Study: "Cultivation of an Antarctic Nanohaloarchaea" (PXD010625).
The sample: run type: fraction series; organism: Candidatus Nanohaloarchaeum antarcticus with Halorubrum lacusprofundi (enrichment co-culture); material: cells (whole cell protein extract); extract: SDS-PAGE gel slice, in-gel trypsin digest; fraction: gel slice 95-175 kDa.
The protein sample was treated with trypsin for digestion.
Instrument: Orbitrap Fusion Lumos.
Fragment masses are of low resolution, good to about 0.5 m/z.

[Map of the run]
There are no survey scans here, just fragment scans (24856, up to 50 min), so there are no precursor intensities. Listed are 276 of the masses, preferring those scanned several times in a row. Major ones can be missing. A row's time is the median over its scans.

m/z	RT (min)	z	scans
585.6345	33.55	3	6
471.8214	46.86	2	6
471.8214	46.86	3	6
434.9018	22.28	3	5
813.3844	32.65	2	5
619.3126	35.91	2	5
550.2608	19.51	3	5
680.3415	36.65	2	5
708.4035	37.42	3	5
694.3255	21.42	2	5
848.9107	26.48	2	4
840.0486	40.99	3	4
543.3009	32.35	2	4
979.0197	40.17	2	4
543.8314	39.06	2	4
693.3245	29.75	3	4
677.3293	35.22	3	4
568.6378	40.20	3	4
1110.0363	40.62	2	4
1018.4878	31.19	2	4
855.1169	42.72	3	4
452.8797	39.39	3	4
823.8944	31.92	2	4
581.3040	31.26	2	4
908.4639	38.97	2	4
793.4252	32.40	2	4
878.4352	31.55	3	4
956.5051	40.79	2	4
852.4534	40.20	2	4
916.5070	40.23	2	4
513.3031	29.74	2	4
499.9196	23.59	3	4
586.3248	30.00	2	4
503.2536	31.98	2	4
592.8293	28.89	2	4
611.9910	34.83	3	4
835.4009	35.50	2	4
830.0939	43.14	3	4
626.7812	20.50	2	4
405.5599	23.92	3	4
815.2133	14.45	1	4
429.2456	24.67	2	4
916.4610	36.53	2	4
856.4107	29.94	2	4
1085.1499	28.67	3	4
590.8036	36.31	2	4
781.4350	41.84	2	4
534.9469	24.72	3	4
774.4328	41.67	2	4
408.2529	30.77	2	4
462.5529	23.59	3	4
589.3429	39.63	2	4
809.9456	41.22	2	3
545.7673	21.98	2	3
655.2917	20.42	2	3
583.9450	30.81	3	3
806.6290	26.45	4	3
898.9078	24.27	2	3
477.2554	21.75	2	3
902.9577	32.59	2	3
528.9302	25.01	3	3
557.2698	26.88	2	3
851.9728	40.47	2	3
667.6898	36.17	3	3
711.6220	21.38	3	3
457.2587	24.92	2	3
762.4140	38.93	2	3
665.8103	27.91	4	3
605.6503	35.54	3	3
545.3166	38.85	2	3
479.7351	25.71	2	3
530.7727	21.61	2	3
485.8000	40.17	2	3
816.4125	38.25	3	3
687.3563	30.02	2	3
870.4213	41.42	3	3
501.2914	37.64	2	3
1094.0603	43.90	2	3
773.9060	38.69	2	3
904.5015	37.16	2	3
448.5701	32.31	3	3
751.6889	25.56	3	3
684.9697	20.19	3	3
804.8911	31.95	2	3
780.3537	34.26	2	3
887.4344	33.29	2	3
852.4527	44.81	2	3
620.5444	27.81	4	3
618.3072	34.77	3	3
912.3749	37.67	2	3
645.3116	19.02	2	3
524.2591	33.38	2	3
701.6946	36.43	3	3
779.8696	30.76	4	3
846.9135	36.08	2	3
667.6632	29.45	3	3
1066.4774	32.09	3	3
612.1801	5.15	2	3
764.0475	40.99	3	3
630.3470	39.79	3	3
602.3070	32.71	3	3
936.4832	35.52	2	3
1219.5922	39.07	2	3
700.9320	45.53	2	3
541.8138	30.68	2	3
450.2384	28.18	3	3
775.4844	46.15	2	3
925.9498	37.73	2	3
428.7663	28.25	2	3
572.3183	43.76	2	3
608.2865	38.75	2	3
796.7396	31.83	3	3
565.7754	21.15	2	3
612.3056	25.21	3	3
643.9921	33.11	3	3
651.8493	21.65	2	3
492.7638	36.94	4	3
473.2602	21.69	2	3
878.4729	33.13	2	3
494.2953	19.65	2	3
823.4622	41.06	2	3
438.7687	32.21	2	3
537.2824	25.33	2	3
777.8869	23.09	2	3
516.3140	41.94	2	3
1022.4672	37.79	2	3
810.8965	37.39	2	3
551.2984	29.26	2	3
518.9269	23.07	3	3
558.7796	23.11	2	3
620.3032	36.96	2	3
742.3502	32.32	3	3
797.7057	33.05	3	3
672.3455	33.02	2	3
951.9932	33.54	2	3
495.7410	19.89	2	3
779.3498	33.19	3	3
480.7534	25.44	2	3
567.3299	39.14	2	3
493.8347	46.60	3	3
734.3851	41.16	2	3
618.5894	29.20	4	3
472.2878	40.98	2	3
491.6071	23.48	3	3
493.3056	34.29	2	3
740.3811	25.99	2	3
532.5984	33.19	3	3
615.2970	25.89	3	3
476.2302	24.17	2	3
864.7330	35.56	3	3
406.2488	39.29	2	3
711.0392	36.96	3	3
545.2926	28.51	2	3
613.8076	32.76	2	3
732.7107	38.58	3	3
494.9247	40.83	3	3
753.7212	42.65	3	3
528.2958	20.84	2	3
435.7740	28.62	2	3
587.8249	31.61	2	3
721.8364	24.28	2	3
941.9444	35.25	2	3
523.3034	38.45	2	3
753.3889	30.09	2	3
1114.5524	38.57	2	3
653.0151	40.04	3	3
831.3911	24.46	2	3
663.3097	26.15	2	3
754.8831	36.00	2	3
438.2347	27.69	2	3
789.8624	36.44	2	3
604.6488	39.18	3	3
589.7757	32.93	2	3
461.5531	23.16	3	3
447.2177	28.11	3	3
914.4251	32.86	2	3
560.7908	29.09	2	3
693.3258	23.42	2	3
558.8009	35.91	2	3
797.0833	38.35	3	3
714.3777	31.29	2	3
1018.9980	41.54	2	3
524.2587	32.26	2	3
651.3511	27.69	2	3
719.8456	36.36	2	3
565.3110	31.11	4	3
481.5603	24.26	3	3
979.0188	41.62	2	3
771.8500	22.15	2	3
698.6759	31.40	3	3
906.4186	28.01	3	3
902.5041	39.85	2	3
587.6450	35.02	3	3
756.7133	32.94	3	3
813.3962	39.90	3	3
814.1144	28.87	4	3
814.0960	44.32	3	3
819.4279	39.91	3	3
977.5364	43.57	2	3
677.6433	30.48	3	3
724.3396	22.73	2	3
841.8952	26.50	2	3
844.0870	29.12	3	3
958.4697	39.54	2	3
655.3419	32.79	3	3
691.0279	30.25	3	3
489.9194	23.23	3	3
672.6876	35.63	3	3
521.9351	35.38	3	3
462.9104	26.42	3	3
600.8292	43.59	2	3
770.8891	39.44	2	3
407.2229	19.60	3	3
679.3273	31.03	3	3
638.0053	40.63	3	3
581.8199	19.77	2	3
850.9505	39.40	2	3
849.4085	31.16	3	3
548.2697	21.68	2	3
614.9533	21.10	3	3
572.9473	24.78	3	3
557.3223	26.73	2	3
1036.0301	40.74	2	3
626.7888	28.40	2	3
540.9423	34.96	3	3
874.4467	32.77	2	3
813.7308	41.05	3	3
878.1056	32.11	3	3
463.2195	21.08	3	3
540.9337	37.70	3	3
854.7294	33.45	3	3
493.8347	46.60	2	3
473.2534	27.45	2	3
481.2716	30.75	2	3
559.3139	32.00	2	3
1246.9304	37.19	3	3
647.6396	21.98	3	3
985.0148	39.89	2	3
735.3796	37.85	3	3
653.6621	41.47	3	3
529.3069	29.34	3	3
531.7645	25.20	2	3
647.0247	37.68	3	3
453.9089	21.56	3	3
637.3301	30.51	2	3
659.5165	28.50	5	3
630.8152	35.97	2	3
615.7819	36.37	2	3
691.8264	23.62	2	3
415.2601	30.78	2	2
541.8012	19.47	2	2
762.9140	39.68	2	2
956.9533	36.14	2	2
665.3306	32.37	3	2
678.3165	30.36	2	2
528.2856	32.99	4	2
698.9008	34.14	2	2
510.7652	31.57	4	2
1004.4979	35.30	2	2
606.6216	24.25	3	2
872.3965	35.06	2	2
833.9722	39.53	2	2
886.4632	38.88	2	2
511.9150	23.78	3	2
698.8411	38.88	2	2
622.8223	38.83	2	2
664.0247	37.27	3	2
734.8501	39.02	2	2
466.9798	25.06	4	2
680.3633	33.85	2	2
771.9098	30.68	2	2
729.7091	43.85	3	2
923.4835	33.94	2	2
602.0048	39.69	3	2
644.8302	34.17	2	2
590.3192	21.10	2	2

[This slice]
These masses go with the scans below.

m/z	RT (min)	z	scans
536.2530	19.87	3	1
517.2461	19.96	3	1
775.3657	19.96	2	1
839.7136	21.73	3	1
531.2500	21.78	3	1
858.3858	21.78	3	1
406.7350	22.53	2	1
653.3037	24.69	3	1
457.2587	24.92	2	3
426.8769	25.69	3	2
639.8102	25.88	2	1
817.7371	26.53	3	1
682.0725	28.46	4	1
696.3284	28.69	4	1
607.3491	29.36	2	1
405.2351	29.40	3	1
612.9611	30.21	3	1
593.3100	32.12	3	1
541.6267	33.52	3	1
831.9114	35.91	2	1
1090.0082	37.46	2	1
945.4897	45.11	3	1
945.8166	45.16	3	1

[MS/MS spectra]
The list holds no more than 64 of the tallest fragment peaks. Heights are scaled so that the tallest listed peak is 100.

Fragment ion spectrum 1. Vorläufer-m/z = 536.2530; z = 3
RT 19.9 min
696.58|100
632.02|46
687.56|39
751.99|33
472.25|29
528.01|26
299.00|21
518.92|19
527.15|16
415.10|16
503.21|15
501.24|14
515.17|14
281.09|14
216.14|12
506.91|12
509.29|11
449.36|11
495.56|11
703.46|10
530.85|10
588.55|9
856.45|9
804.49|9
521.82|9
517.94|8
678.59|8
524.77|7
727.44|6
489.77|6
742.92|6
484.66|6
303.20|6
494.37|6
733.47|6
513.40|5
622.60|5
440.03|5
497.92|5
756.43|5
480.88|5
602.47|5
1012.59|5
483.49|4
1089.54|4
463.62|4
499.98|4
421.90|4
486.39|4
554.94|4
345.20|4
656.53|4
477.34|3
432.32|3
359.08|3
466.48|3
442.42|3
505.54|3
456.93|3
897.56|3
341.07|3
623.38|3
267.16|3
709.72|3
Assignment: SQESYDH(cam)TAVEKR
P(correct): 90%
Labelled peaks:
696.58 y(11)++
632.02 y(10)++
687.56 y(11)-H2O++
503.21 b(8)++
216.14 b(2)
506.91 y(8)++
449.36 y(7)++
703.46 y(6)
588.55 y(9)++ or b(10)++
303.20 y(2)
513.40 y(4)-H2O
602.47 y(5)
1012.59 y(8)
345.20 b(3)
897.56 y(7)

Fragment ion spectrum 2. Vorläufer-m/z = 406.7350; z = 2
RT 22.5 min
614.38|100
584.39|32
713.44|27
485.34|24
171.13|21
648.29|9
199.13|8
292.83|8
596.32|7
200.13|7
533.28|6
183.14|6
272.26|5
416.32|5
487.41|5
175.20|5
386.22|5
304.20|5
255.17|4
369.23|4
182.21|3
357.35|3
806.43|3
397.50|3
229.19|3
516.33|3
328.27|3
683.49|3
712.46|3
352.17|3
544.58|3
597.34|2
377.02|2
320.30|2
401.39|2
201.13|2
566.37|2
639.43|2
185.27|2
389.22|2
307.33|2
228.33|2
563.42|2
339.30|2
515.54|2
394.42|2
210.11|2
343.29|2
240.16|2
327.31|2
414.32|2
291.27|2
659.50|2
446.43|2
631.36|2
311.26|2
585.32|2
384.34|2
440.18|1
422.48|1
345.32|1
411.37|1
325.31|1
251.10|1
Assignment: VVEVNPR
P(correct): 99%
Labelled peaks:
614.38 y(5)
713.44 y(6)
485.34 y(4)
171.13 a(2)
199.13 b(2)
596.32 y(5)-H2O
272.26 y(2)
175.20 y(1)
386.22 y(3)
255.17 y(2)-NH3
369.23 y(3)-NH3
357.35 y(6)++
328.27 b(3)

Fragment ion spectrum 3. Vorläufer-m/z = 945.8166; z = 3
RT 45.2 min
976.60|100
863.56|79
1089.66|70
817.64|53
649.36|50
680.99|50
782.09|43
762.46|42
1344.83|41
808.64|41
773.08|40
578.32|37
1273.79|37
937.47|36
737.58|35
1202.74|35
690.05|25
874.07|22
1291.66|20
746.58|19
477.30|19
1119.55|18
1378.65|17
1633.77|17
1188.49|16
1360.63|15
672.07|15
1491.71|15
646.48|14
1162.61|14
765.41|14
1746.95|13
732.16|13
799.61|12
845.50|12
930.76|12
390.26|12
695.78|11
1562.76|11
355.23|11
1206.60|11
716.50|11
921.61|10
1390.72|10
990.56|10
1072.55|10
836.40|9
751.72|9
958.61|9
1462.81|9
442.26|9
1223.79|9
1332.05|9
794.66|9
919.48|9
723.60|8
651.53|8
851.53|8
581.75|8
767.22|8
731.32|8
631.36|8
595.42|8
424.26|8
Assignment: TAN(deam)GDYRGTPQESIAALLITLATSNEK
P(correct): 90%
Labelled peaks:
976.60 y(9)
863.56 y(8)
1089.66 y(10)
817.64 b(16)++
649.36 y(6)
680.99 b(13)-H2O++
782.09 b(15)++
762.46 y(7)
1344.83 y(13)
808.64 b(16)-H2O++
773.08 y(15)++
578.32 y(5)
1273.79 y(12)
937.47 b(9)
737.58 b(14)-H2O++
1202.74 y(11)
690.05 b(13)++
874.07 b(17)++
1291.66 b(12)
746.58 b(14)++
477.30 y(4)
1378.65 b(13)
1633.77 b(16)
1360.63 b(13)-H2O
1491.71 b(14)
646.48 b(12)++
1162.61 b(11)
1746.95 b(17)
845.50 y(8)-H2O
930.76 b(18)++
390.26 y(3)
1562.76 b(15)
921.61 b(18)-H2O++
1072.55 y(10)-NH3
836.40 b(8)
958.61 y(9)-H2O
442.26 b(5)-H2O
1223.79 b(24)++
1332.05 y(25)++
919.48 b(9)-H2O
581.75 b(11)++
631.36 y(6)-H2O
595.42 a(6)

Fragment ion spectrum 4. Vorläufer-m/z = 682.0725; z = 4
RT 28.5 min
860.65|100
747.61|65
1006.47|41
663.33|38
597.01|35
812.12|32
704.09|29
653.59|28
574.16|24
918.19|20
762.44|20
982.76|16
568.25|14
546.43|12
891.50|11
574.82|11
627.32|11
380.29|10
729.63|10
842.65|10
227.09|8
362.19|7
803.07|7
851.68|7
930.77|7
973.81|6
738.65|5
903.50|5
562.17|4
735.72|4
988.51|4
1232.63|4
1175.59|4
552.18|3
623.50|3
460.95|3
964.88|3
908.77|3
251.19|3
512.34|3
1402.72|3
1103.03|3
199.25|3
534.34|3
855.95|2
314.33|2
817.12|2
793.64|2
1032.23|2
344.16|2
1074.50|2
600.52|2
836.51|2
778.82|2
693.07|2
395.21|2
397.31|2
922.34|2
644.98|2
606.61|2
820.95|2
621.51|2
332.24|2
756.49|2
Assignment: HLEPGEVEDPESTITGNPAEYRER
P(correct): 99%
Labelled peaks:
860.65 y(15)++
747.61 y(13)++
1006.47 b(9)
663.33 b(6)
597.01 y(10)++
812.12 y(14)++
704.09 y(12)++
653.59 y(11)++
574.16 y(15)+++
918.19 y(16)++
762.44 b(7)
982.76 y(17)++
546.43 y(9)++
891.50 b(8)
380.29 b(3)
362.19 b(3)-H2O
803.07 y(14)-H2O++
988.51 b(9)-H2O
1232.63 b(11)
1175.59 y(10)-NH3
623.50 y(4)
460.95 y(7)++
251.19 b(2)
1402.72 b(13)-H2O
534.34 b(5)
1032.23 y(18)++
1074.50 y(9)-NH3

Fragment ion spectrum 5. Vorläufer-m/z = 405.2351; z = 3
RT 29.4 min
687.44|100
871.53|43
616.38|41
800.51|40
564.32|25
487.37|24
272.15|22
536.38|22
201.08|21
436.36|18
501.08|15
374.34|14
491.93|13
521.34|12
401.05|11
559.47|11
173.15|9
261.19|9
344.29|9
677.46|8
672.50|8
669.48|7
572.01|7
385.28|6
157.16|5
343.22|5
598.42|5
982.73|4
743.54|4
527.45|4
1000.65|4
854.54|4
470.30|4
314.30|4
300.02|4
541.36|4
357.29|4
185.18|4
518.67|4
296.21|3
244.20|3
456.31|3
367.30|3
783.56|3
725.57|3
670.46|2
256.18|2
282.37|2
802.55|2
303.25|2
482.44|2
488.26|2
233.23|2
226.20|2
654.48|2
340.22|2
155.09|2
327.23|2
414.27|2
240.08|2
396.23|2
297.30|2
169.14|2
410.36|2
Assignment: AAAEALAELARK
P(correct): 99%
Labelled peaks:
687.44 y(6)
871.53 y(8)
616.38 y(5)
800.51 y(7)
487.37 y(4)
536.38 y(10)++
436.36 y(8)++
501.08 y(9)++
374.34 y(3)
491.93 y(9)-H2O++
401.05 y(7)++
344.29 y(6)++
572.01 y(11)++
343.22 b(4)
1000.65 y(9)
854.54 y(8)-NH3
470.30 y(4)-NH3
357.29 y(3)-NH3
244.20 y(4)++
456.31 b(10)++
303.25 y(2)
488.26 y(4) M+1
414.27 b(5)

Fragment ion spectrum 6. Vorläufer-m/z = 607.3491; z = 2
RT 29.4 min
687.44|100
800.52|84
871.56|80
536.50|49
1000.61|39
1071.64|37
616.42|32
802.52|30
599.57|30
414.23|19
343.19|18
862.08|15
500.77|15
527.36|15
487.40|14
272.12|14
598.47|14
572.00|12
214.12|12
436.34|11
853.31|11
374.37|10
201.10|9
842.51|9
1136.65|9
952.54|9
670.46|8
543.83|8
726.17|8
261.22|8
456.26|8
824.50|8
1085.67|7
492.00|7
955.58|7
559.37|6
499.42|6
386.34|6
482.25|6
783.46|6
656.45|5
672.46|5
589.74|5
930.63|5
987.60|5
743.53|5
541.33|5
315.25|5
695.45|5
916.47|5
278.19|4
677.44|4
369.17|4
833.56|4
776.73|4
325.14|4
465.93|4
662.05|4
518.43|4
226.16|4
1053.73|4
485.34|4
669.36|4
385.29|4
Same neutral mass as scan 5, at another charge and at about the same time. Shared peaks include that scan's y(6), y(7), y(8), y(8)++, y(9), y(9)++, y(10)++ and y(11)++.
Assignment: AAAEALAELARK
P(correct): 99%
Labelled peaks:
687.44 y(6)
800.52 y(7)
871.56 y(8)
536.50 y(10)++
1000.61 y(9)
1071.64 y(10)
616.42 y(5)
414.23 b(5)
343.19 b(4)
500.77 y(9)++
527.36 b(6)
487.40 y(4)
572.00 y(11)++
214.12 b(3)
436.34 y(8)++
374.37 y(3)
670.46 y(6)-NH3
386.34 a(5)
783.46 y(7)-NH3
315.25 a(4)
325.14 b(4)-H2O
1053.73 y(10)-H2O
669.36 y(6)-H2O

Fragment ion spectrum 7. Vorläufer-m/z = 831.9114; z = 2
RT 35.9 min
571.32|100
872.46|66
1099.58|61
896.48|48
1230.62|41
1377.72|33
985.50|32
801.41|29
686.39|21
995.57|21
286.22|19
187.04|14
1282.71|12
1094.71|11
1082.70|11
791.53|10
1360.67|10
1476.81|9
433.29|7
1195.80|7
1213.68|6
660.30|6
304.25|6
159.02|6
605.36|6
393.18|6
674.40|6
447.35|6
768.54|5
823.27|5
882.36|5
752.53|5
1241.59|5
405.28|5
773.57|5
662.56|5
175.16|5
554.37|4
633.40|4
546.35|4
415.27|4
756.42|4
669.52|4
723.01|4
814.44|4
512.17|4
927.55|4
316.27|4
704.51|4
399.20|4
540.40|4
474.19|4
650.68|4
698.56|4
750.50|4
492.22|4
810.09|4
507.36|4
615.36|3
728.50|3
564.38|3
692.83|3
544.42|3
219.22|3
Assignment: SVVFMNLADDPAVER
P(correct): 99%
Labelled peaks:
571.32 y(5)
872.46 y(8)
1099.58 y(10)
1230.62 y(11)
1377.72 y(12)
985.50 y(9)
801.41 y(7)
686.39 y(6)
286.22 b(3)
187.04 b(2)
1082.70 y(10)-NH3
791.53 b(7)
1360.67 y(12)-NH3
1476.81 y(13)
433.29 b(4)
1213.68 y(11)-NH3
660.30 b(6)-H2O
304.25 y(2)
405.28 a(4)
773.57 b(7)-H2O
175.16 y(1)
554.37 y(5)-NH3
546.35 b(5)-H2O
415.27 b(4)-H2O
474.19 y(4)
564.38 b(5)

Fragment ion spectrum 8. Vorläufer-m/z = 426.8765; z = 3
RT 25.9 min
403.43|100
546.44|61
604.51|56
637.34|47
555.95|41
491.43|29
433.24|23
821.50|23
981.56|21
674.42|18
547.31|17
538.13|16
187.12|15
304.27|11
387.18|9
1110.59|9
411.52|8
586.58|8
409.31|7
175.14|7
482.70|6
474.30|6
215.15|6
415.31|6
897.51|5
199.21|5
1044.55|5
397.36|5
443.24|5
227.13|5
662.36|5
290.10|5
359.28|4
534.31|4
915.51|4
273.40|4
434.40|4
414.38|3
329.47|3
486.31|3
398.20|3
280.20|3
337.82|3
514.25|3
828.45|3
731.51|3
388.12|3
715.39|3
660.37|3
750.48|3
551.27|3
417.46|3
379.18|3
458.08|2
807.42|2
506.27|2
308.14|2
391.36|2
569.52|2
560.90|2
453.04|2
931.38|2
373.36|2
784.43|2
Assignment: APEC(cam)FKIEER
P(correct): 99%
Labelled peaks:
403.43 y(9)+++
546.44 y(4)
604.51 y(9)++
555.95 y(8)++
491.43 y(7)++
433.24 y(3)
821.50 y(6)
981.56 y(7)
674.42 y(5)
547.31 y(4) M+1
304.27 y(2)
1110.59 y(8)
411.52 y(6)++
175.14 y(1)
434.40 y(3) M+1
280.20 b(3)-H2O
337.82 y(5)++
828.45 b(7)-H2O
715.39 b(6)-H2O

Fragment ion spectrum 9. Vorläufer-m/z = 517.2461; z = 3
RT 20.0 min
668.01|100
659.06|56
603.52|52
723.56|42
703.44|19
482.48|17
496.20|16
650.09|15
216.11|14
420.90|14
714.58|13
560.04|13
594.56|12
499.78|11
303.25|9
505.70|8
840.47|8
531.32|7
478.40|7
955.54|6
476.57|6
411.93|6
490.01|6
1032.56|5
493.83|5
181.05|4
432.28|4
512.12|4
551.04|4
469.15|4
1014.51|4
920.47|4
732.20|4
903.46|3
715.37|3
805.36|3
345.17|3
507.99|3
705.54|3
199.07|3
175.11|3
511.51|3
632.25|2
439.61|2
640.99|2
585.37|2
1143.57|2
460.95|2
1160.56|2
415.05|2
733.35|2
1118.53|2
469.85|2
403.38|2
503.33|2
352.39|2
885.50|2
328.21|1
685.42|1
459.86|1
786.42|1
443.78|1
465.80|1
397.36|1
Against scan 1, the neutral mass is about 57.02 Da lighter. Shared peaks include scan 1's b(2), b(3), y(2) and y(6). Shifted by that mass, divided by the ion's charge: scan 1's y(7) to 840.47, y(7)++ to 420.90, y(8) to 955.54, y(8)++ to 478.40, y(10)++ to 603.52.
Assignment: SQESYDHTAVEKR
P(correct): 99%
Labelled peaks:
668.01 y(11)++
659.06 y(11)-H2O++
603.52 y(10)++
703.44 y(6)
216.11 b(2)
420.90 y(7)++
560.04 y(9)++ or b(10)++
594.56 y(10)-H2O++
303.25 y(2)
840.47 y(7)
531.32 y(4)
478.40 y(8)++
955.54 y(8)
345.17 b(3)
199.07 b(2)-NH3
175.11 y(1)
585.37 y(5)-NH3

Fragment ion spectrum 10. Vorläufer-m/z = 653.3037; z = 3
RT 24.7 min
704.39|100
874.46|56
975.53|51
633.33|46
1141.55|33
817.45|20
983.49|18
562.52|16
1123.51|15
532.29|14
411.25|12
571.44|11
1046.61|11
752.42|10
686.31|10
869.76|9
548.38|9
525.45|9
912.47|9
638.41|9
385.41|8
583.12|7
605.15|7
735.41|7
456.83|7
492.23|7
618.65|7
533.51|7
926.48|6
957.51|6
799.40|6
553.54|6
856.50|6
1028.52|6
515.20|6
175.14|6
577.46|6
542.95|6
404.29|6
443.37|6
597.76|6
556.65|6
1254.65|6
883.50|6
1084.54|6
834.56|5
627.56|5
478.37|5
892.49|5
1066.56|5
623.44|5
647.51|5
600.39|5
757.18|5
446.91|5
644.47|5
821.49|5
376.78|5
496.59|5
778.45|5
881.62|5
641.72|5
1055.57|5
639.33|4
Assignment: IC(cam)HLNNC(cam)ATGIATQNDR
P(correct): 99%
Labelled peaks:
704.39 y(6)
874.46 y(8)
975.53 y(9)
633.33 y(5)
1141.55 b(10)
817.45 y(7)
983.49 b(8)
562.52 b(10)-H2O++ or y(15)+++
1123.51 b(10)-H2O
532.29 y(4)
411.25 b(3)
571.44 b(10)++
1046.61 y(10)
752.42 b(6)
686.31 y(6)-H2O
912.47 b(7)
638.41 b(5)
735.41 b(6)-NH3
456.83 b(7)++
492.23 b(8)++
957.51 y(9)-H2O
799.40 y(7)-H2O
856.50 y(8)-H2O
175.14 y(1)
542.95 b(9)++
404.29 y(3)
1254.65 b(11)
883.50 b(16)-H2O++
1084.54 b(9)
892.49 b(16)++
1066.56 b(9)-H2O
376.78 b(6)++
639.33 b(5) M+1

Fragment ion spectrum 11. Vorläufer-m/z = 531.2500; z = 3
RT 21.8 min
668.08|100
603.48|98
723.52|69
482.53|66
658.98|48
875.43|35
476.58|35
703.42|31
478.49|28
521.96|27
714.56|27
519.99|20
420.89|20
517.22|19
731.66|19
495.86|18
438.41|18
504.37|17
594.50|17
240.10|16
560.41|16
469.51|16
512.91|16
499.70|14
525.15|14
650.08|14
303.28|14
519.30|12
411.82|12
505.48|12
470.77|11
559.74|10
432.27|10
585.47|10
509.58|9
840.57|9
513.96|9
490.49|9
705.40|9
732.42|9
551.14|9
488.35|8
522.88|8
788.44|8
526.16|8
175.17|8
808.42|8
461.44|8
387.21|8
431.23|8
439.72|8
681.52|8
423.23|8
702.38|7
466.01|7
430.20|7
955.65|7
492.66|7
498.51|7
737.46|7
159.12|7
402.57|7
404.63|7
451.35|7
Compared with scan 1, this peptide measures about 15.01 Da lighter. Recurring here: that scan's y(2) and y(6). Shifted by that mass, divided by the ion's charge: that scan's b(8)++ to 495.86.
Assignment: (ac)-SQESYDHTAVEKR
P(correct): 99%
Labelled peaks:
668.08 y(11)++
603.48 y(10)++
658.98 y(11)-H2O++
703.42 y(6)
478.49 y(8)++
420.89 y(7)++
495.86 b(8)++
240.10 b(2)-H2O
303.28 y(2)
559.74 y(9)++
432.27 y(3)
840.57 y(7)
488.35 y(12)+++
175.17 y(1)
387.21 b(3)
955.65 y(8)
402.57 y(10)+++

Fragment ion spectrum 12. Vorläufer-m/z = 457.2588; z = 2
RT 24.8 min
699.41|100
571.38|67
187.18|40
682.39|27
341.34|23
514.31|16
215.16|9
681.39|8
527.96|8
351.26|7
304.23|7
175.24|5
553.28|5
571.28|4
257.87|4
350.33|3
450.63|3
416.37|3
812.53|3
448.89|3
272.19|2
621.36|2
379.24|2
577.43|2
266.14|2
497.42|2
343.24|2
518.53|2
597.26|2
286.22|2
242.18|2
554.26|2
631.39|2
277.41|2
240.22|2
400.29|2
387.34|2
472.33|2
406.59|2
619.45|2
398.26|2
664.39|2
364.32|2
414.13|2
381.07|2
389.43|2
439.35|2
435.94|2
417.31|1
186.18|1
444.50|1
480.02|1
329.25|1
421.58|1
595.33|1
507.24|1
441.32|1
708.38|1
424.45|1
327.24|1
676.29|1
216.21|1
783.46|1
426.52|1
Assignment: TLQGPIER
P(correct): 99%
Labelled peaks:
699.41 y(6)
571.38 y(5)
187.18 a(2)
682.39 y(6)-NH3
341.34 y(6)-H2O++
514.31 y(4)
215.16 b(2)
681.39 y(6)-H2O
304.23 y(2)
175.24 y(1)
553.28 y(5)-H2O
257.87 y(4)++
350.33 y(6)++
812.53 y(7)
554.26 y(5)-H2O M+1

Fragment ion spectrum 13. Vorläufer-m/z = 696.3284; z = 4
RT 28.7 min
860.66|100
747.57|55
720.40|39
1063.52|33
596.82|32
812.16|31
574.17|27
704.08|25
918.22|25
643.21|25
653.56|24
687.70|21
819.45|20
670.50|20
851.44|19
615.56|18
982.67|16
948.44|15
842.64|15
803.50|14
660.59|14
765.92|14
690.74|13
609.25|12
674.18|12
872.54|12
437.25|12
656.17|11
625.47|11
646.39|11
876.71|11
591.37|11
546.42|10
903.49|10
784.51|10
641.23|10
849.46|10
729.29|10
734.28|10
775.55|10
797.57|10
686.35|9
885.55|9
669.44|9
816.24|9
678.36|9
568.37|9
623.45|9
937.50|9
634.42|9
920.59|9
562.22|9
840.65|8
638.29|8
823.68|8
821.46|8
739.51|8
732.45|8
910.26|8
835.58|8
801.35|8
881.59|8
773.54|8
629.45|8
Assignment: (cam)-HLEPGEVEDPESTITGNPAEYRER
P(correct): 45%
Not ruled out: H(cam)LEPGEVEDPESTITGNPAEYRER, probability 20%; HLE(cam)PGEVEDPESTITGNPAEYRER, probability 10%
Labelled peaks (best match):
860.66 y(15)++
747.57 y(13)++
720.40 b(6)
1063.52 b(9)
596.82 y(10)++
812.16 y(14)++
704.08 y(12)++
918.22 y(16)++
819.45 b(7)
982.67 y(17)++
948.44 b(8)
437.25 b(3)
591.37 b(5)
623.45 y(4)
920.59 y(7)
739.51 b(13)++
801.35 b(7)-H2O

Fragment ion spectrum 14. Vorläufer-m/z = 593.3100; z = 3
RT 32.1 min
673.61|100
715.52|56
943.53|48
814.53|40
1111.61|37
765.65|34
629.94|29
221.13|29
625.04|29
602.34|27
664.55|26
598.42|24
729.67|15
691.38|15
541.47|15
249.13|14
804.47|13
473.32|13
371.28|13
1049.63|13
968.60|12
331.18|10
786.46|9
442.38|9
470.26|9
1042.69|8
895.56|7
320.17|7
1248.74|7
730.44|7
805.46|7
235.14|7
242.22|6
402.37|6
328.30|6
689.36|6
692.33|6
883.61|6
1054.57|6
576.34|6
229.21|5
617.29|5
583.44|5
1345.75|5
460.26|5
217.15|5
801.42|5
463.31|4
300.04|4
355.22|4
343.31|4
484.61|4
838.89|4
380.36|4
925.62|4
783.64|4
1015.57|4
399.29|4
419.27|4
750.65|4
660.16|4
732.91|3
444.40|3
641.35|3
Assignment: TFAIPHGGGGPGMGPIGVR
P(correct): 99%
Labelled peaks:
673.61 y(15)++
715.52 b(16)-H2O++
1111.61 y(13)
765.65 y(17)++
221.13 a(2)
625.04 y(14)++
598.42 y(6)
729.67 y(7) or y(16)++
541.47 y(5)
249.13 b(2)
1049.63 b(12)
331.18 y(3)
786.46 y(8)
442.38 y(9)++
895.56 b(10)
320.17 b(3)
1248.74 y(14)
883.61 y(9)
1054.57 y(12)
1345.75 y(15)
838.89 y(18)++
444.40 y(4)

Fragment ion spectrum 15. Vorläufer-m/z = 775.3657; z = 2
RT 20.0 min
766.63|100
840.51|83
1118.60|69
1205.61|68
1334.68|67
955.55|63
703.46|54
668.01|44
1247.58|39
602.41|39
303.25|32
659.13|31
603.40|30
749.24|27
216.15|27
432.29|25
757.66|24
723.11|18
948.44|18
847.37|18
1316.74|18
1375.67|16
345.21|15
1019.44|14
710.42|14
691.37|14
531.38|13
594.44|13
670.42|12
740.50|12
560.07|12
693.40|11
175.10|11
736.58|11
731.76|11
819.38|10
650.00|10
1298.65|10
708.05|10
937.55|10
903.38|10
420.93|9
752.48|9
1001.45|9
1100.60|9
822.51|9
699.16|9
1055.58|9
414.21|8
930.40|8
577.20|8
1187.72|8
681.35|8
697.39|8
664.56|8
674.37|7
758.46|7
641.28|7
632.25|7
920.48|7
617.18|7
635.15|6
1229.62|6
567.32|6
The same neutral mass as scan 9, in a different charge state and at about the same time. The peaks in common include scan 9's y(1), y(2), y(4), y(6), y(7), y(7)++, y(8) and y(11)++.
Assignment: SQESYDHTAVEKR
P(correct): 99%
Labelled peaks:
766.63 parent-H2O++
840.51 y(7)
1118.60 y(9)
1205.61 y(10)
1334.68 y(11)
955.55 y(8)
703.46 y(6)
668.01 y(11)++
1247.58 b(11)
602.41 y(5)
303.25 y(2)
216.15 b(2)
432.29 y(3) or b(4)
948.44 b(8)
847.37 b(7)
1316.74 y(11)-H2O
1375.67 b(12)
345.21 b(3)
1019.44 b(9)
710.42 b(6)
531.38 y(4)
594.44 y(10)-H2O++
560.07 y(9)++ or b(10)++
175.10 y(1)
819.38 a(7)
937.55 y(8)-H2O
420.93 y(7)++
1001.45 b(9)-H2O
1100.60 y(9)-H2O or b(10)-H2O
822.51 y(7)-H2O
414.21 b(4)-H2O
930.40 b(8)-H2O
577.20 b(5)-H2O
1187.72 y(10)-H2O
920.48 a(8)
1229.62 b(11)-H2O
567.32 a(5)

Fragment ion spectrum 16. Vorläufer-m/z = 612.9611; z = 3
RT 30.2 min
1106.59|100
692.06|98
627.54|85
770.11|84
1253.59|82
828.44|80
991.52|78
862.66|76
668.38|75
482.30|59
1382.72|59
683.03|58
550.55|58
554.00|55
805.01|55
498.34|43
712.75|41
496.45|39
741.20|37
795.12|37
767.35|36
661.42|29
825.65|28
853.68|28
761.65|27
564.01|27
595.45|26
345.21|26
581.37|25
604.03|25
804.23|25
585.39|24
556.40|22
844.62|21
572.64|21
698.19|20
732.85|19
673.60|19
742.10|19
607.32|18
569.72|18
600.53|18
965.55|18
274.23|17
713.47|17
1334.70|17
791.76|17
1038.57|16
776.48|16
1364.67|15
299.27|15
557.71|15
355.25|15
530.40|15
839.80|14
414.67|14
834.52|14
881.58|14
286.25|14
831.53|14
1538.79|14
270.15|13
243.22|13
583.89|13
Assignment: IGQGVEFDYC(cam)SVHAVR
P(correct): 99%
Labelled peaks:
1106.59 y(9)
692.06 y(11)++
627.54 y(10)++
770.11 y(13)++
1253.59 y(10)
828.44 y(7)
991.52 y(8)
862.66 y(15)++
668.38 y(6)
482.30 y(4)
1382.72 y(11)
554.00 y(9)++
496.45 y(8)++
741.20 y(12)++
345.21 y(3)
581.37 y(5)
585.39 b(10)++
556.40 y(14)+++ or a(6)
607.32 parent-H2O+++
274.23 y(2)
713.47 b(7)-H2O
1364.67 y(11)-H2O
299.27 b(3)
414.67 y(7)++ or b(8)-H2O++
1538.79 y(13)

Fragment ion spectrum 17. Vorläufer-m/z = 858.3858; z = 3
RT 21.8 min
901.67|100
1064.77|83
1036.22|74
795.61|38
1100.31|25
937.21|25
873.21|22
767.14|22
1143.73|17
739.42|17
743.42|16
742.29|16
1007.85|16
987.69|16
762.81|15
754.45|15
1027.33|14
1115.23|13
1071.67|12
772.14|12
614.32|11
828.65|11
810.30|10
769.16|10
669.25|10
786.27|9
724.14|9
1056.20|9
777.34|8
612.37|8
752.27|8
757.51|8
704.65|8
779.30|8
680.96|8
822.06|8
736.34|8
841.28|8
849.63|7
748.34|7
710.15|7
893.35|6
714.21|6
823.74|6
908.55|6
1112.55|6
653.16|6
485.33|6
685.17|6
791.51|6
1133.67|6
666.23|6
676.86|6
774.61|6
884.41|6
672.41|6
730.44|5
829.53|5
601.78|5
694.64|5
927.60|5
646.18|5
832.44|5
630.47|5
Assignment: TGESAGPTAPDGSNSSAGSASD(cam)RPSPR
P(correct): 30%
Labelled peaks:
901.67 y(18)++
1064.77 y(22)++
1036.22 y(21)++
795.61 y(16)++
1100.31 y(23)++
937.21 y(19)++
767.14 y(15)++
1143.73 y(24)++
987.69 y(20)++
762.81 y(24)+++
612.37 y(5)
666.23 y(13)++

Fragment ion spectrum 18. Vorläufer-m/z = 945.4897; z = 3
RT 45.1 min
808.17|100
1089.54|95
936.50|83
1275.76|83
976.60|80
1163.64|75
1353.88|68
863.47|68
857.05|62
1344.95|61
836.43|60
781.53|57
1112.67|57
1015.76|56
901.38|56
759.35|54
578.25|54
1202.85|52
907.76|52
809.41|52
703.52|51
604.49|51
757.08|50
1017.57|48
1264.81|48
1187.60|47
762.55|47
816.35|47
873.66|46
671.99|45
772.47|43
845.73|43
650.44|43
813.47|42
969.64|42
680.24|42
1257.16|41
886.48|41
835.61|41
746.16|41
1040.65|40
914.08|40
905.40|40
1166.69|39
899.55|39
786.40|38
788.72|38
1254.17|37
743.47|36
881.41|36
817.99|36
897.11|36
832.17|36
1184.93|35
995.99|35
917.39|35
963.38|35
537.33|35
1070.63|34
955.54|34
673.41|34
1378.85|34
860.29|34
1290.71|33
Against scan 3, this peptide measures about 0.98 Da lighter. Recurring here: that scan's b(14)++, b(17)++, y(5), y(7), y(8), y(9), y(10) and y(11).
Assignment: TANGDYRGTPQESIAALLITLATSNEK
P(correct): 90%
Labelled peaks:
1089.54 y(10)
936.50 b(9)
976.60 y(9)
863.47 y(8)
1344.95 b(26)++ or y(13)
781.53 b(15)++
578.25 y(5)
1202.85 y(11)
762.55 y(7)
873.66 b(17)++
746.16 b(14)++
1290.71 b(12)

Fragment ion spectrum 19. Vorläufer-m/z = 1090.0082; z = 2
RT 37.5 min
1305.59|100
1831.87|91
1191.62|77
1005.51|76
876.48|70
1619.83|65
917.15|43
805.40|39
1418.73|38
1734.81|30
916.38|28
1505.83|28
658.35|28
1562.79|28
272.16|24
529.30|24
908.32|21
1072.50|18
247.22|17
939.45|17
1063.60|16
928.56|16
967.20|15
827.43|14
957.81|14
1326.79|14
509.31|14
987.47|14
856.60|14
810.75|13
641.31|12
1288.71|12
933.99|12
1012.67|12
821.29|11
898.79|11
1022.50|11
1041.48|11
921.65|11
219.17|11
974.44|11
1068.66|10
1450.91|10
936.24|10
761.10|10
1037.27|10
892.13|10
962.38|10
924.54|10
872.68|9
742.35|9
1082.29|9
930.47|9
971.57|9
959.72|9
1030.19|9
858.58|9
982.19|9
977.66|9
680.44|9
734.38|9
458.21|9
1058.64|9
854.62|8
Assignment: VFTPDGGSLNWEAFEAGEPR
P(correct): 99%
Labelled peaks:
1305.59 y(11)
1831.87 y(17)
1191.62 y(10)
1005.51 y(9)
876.48 y(8)
1619.83 y(15)
805.40 y(7)
1418.73 y(12)
1734.81 y(16)
916.38 y(17)++
1505.83 y(13)
658.35 y(6)
1562.79 y(14)
272.16 y(2)
529.30 y(5)
247.22 b(2)
967.20 y(18)++
987.47 y(9)-H2O
856.60 b(9)-H2O
641.31 y(6)-NH3
219.17 a(2)
971.57 b(10)-NH3
458.21 y(4)

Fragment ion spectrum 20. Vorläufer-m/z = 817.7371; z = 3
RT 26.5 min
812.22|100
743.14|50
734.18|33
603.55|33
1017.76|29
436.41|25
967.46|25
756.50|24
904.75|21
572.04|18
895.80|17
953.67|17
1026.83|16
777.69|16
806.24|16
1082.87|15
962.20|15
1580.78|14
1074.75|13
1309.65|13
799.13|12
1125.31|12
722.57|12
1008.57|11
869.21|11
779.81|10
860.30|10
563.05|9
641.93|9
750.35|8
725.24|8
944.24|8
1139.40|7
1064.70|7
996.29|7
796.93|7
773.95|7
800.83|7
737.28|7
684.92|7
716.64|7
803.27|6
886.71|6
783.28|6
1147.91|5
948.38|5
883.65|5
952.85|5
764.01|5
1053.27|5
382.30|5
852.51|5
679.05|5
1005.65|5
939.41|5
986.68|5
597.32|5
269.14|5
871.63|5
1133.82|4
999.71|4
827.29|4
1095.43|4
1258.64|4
Assignment: GGATLEDAHDGAVDRDALRENLR
P(correct): 99%
Labelled peaks:
812.22 parent-H2O+++
743.14 y(13)++
603.55 y(16)+++
1017.76 y(18)-H2O++
436.41 y(7)++
967.46 b(10)
756.50 y(20)+++
904.75 y(16)++
572.04 y(9)++
895.80 y(16)-H2O++
1026.83 y(18)++
1082.87 b(21)++ or y(19)++
962.20 y(17)++
1580.78 b(16)
1309.65 b(14)
799.13 y(22)+++
869.21 y(15)++
779.81 y(21)+++
641.93 y(17)+++
1139.40 b(22)++
684.92 y(18)+++
382.30 b(5)-H2O
852.51 b(9)
986.68 y(8)
269.14 b(4)-H2O
871.63 y(7)
1133.82 y(20)++
1095.43 b(12)

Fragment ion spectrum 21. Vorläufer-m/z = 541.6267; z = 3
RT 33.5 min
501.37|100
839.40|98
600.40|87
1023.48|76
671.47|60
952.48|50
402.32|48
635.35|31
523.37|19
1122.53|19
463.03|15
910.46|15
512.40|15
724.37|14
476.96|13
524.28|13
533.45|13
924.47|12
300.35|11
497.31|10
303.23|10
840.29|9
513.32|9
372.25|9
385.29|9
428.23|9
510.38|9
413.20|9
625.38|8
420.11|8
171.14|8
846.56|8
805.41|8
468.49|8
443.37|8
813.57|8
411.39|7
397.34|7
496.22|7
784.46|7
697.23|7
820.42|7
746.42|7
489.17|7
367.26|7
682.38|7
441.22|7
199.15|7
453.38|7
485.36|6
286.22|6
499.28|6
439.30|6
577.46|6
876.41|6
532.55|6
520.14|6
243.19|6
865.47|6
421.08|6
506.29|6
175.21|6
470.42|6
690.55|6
Assignment: GFPHADVDIAVVVQR
P(correct): 99%
Labelled peaks:
501.37 y(4)
839.40 b(8)
600.40 y(5)
1023.48 b(10)
671.47 y(6)
952.48 b(9)
402.32 y(3)
1122.53 b(11)
512.40 b(10)++
724.37 b(7)
476.96 b(9)++
303.23 y(2)
840.29 b(8) M+1
385.29 y(3)-NH3
510.38 b(5)
625.38 b(6)
420.11 b(8)++
784.46 y(7)
286.22 y(2)-NH3
439.30 b(4)
175.21 y(1)

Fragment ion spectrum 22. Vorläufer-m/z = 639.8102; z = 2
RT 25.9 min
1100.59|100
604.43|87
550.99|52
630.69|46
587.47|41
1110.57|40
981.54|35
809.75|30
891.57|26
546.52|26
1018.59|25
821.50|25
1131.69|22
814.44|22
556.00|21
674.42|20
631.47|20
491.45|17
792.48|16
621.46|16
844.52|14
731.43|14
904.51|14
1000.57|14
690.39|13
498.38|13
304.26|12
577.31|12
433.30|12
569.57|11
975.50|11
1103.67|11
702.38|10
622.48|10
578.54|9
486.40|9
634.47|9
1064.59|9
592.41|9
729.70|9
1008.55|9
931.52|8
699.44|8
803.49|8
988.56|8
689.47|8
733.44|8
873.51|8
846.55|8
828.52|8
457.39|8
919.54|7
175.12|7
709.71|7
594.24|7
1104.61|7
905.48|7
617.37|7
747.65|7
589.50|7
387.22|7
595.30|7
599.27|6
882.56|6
The same neutral mass as scan 8, in a different charge state and at about the same time. Recurring here: scan 8's y(3), y(5), y(6), y(7), y(7)++, y(8), y(8)++ and y(9)++.
Assignment: APEC(cam)FKIEER
P(correct): 99%
Labelled peaks:
604.43 y(9)++
630.69 parent-H2O++
1110.57 y(8)
981.54 y(7)
821.50 y(6)
556.00 y(8)++
674.42 y(5)
491.45 y(7)++
304.26 y(2)
577.31 a(5)
433.30 y(3)
975.50 b(8)
803.49 y(6)-H2O
733.44 b(6)
846.55 b(7)
828.52 b(7)-H2O
175.12 y(1)

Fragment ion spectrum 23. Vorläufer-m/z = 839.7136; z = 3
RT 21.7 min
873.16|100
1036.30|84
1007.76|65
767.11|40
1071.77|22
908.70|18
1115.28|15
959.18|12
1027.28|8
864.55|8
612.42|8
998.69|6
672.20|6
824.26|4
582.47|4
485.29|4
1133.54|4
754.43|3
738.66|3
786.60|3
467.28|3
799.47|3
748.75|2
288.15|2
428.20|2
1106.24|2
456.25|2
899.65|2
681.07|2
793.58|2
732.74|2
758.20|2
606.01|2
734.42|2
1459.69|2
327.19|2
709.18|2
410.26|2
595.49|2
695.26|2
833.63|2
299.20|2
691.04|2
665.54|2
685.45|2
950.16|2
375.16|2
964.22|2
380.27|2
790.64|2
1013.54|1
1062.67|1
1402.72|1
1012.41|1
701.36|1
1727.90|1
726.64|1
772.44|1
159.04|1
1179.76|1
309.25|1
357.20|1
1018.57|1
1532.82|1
Assignment: TGESAGPTAPDGSNSSAGSASDRPSPR as its M+1 isotope
P(correct): 99%
Labelled peaks:
873.16 y(18)++
1036.30 y(22)++
1007.76 y(21)++
767.11 y(16)++
1071.77 y(23)++
908.70 y(19)++
1115.28 y(24)++
959.18 y(20)++
1027.28 y(22)-H2O++
612.42 y(5)
998.69 y(21)-H2O++
672.20 y(21)+++
824.26 y(17)++
485.29 b(6)-H2O
754.43 b(9)-H2O
738.66 y(15)++
288.15 b(3)
428.20 b(5)-H2O
1106.24 y(24)-H2O++
456.25 y(4)
899.65 y(19)-H2O++
606.01 y(19)+++

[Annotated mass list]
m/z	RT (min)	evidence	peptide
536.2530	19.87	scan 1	SQESYDH(cam)TAVEKR
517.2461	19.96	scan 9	SQESYDHTAVEKR
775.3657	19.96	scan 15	SQESYDHTAVEKR
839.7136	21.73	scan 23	TGESAGPTAPDGSNSSAGSASDRPSPR as its M+1 isotope
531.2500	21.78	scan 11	(ac)-SQESYDHTAVEKR
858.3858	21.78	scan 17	TGESAGPTAPDGSNSSAGSASD(cam)RPSPR (only a guess)
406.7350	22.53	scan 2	VVEVNPR
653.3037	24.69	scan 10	IC(cam)HLNNC(cam)ATGIATQNDR
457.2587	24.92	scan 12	TLQGPIER
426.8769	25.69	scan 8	APEC(cam)FKIEER
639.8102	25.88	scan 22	APEC(cam)FKIEER
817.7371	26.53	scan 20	GGATLEDAHDGAVDRDALRENLR
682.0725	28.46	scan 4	HLEPGEVEDPESTITGNPAEYRER
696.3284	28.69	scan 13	(cam)-HLEPGEVEDPESTITGNPAEYRER (only a guess)
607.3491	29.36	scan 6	AAAEALAELARK
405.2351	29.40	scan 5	AAAEALAELARK
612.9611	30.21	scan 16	IGQGVEFDYC(cam)SVHAVR
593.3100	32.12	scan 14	TFAIPHGGGGPGMGPIGVR
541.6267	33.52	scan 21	GFPHADVDIAVVVQR
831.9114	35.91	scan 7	SVVFMNLADDPAVER
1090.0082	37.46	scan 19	VFTPDGGSLNWEAFEAGEPR
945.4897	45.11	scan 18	TANGDYRGTPQESIAALLITLATSNEK
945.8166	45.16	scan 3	TAN(deam)GDYRGTPQESIAALLITLATSNEK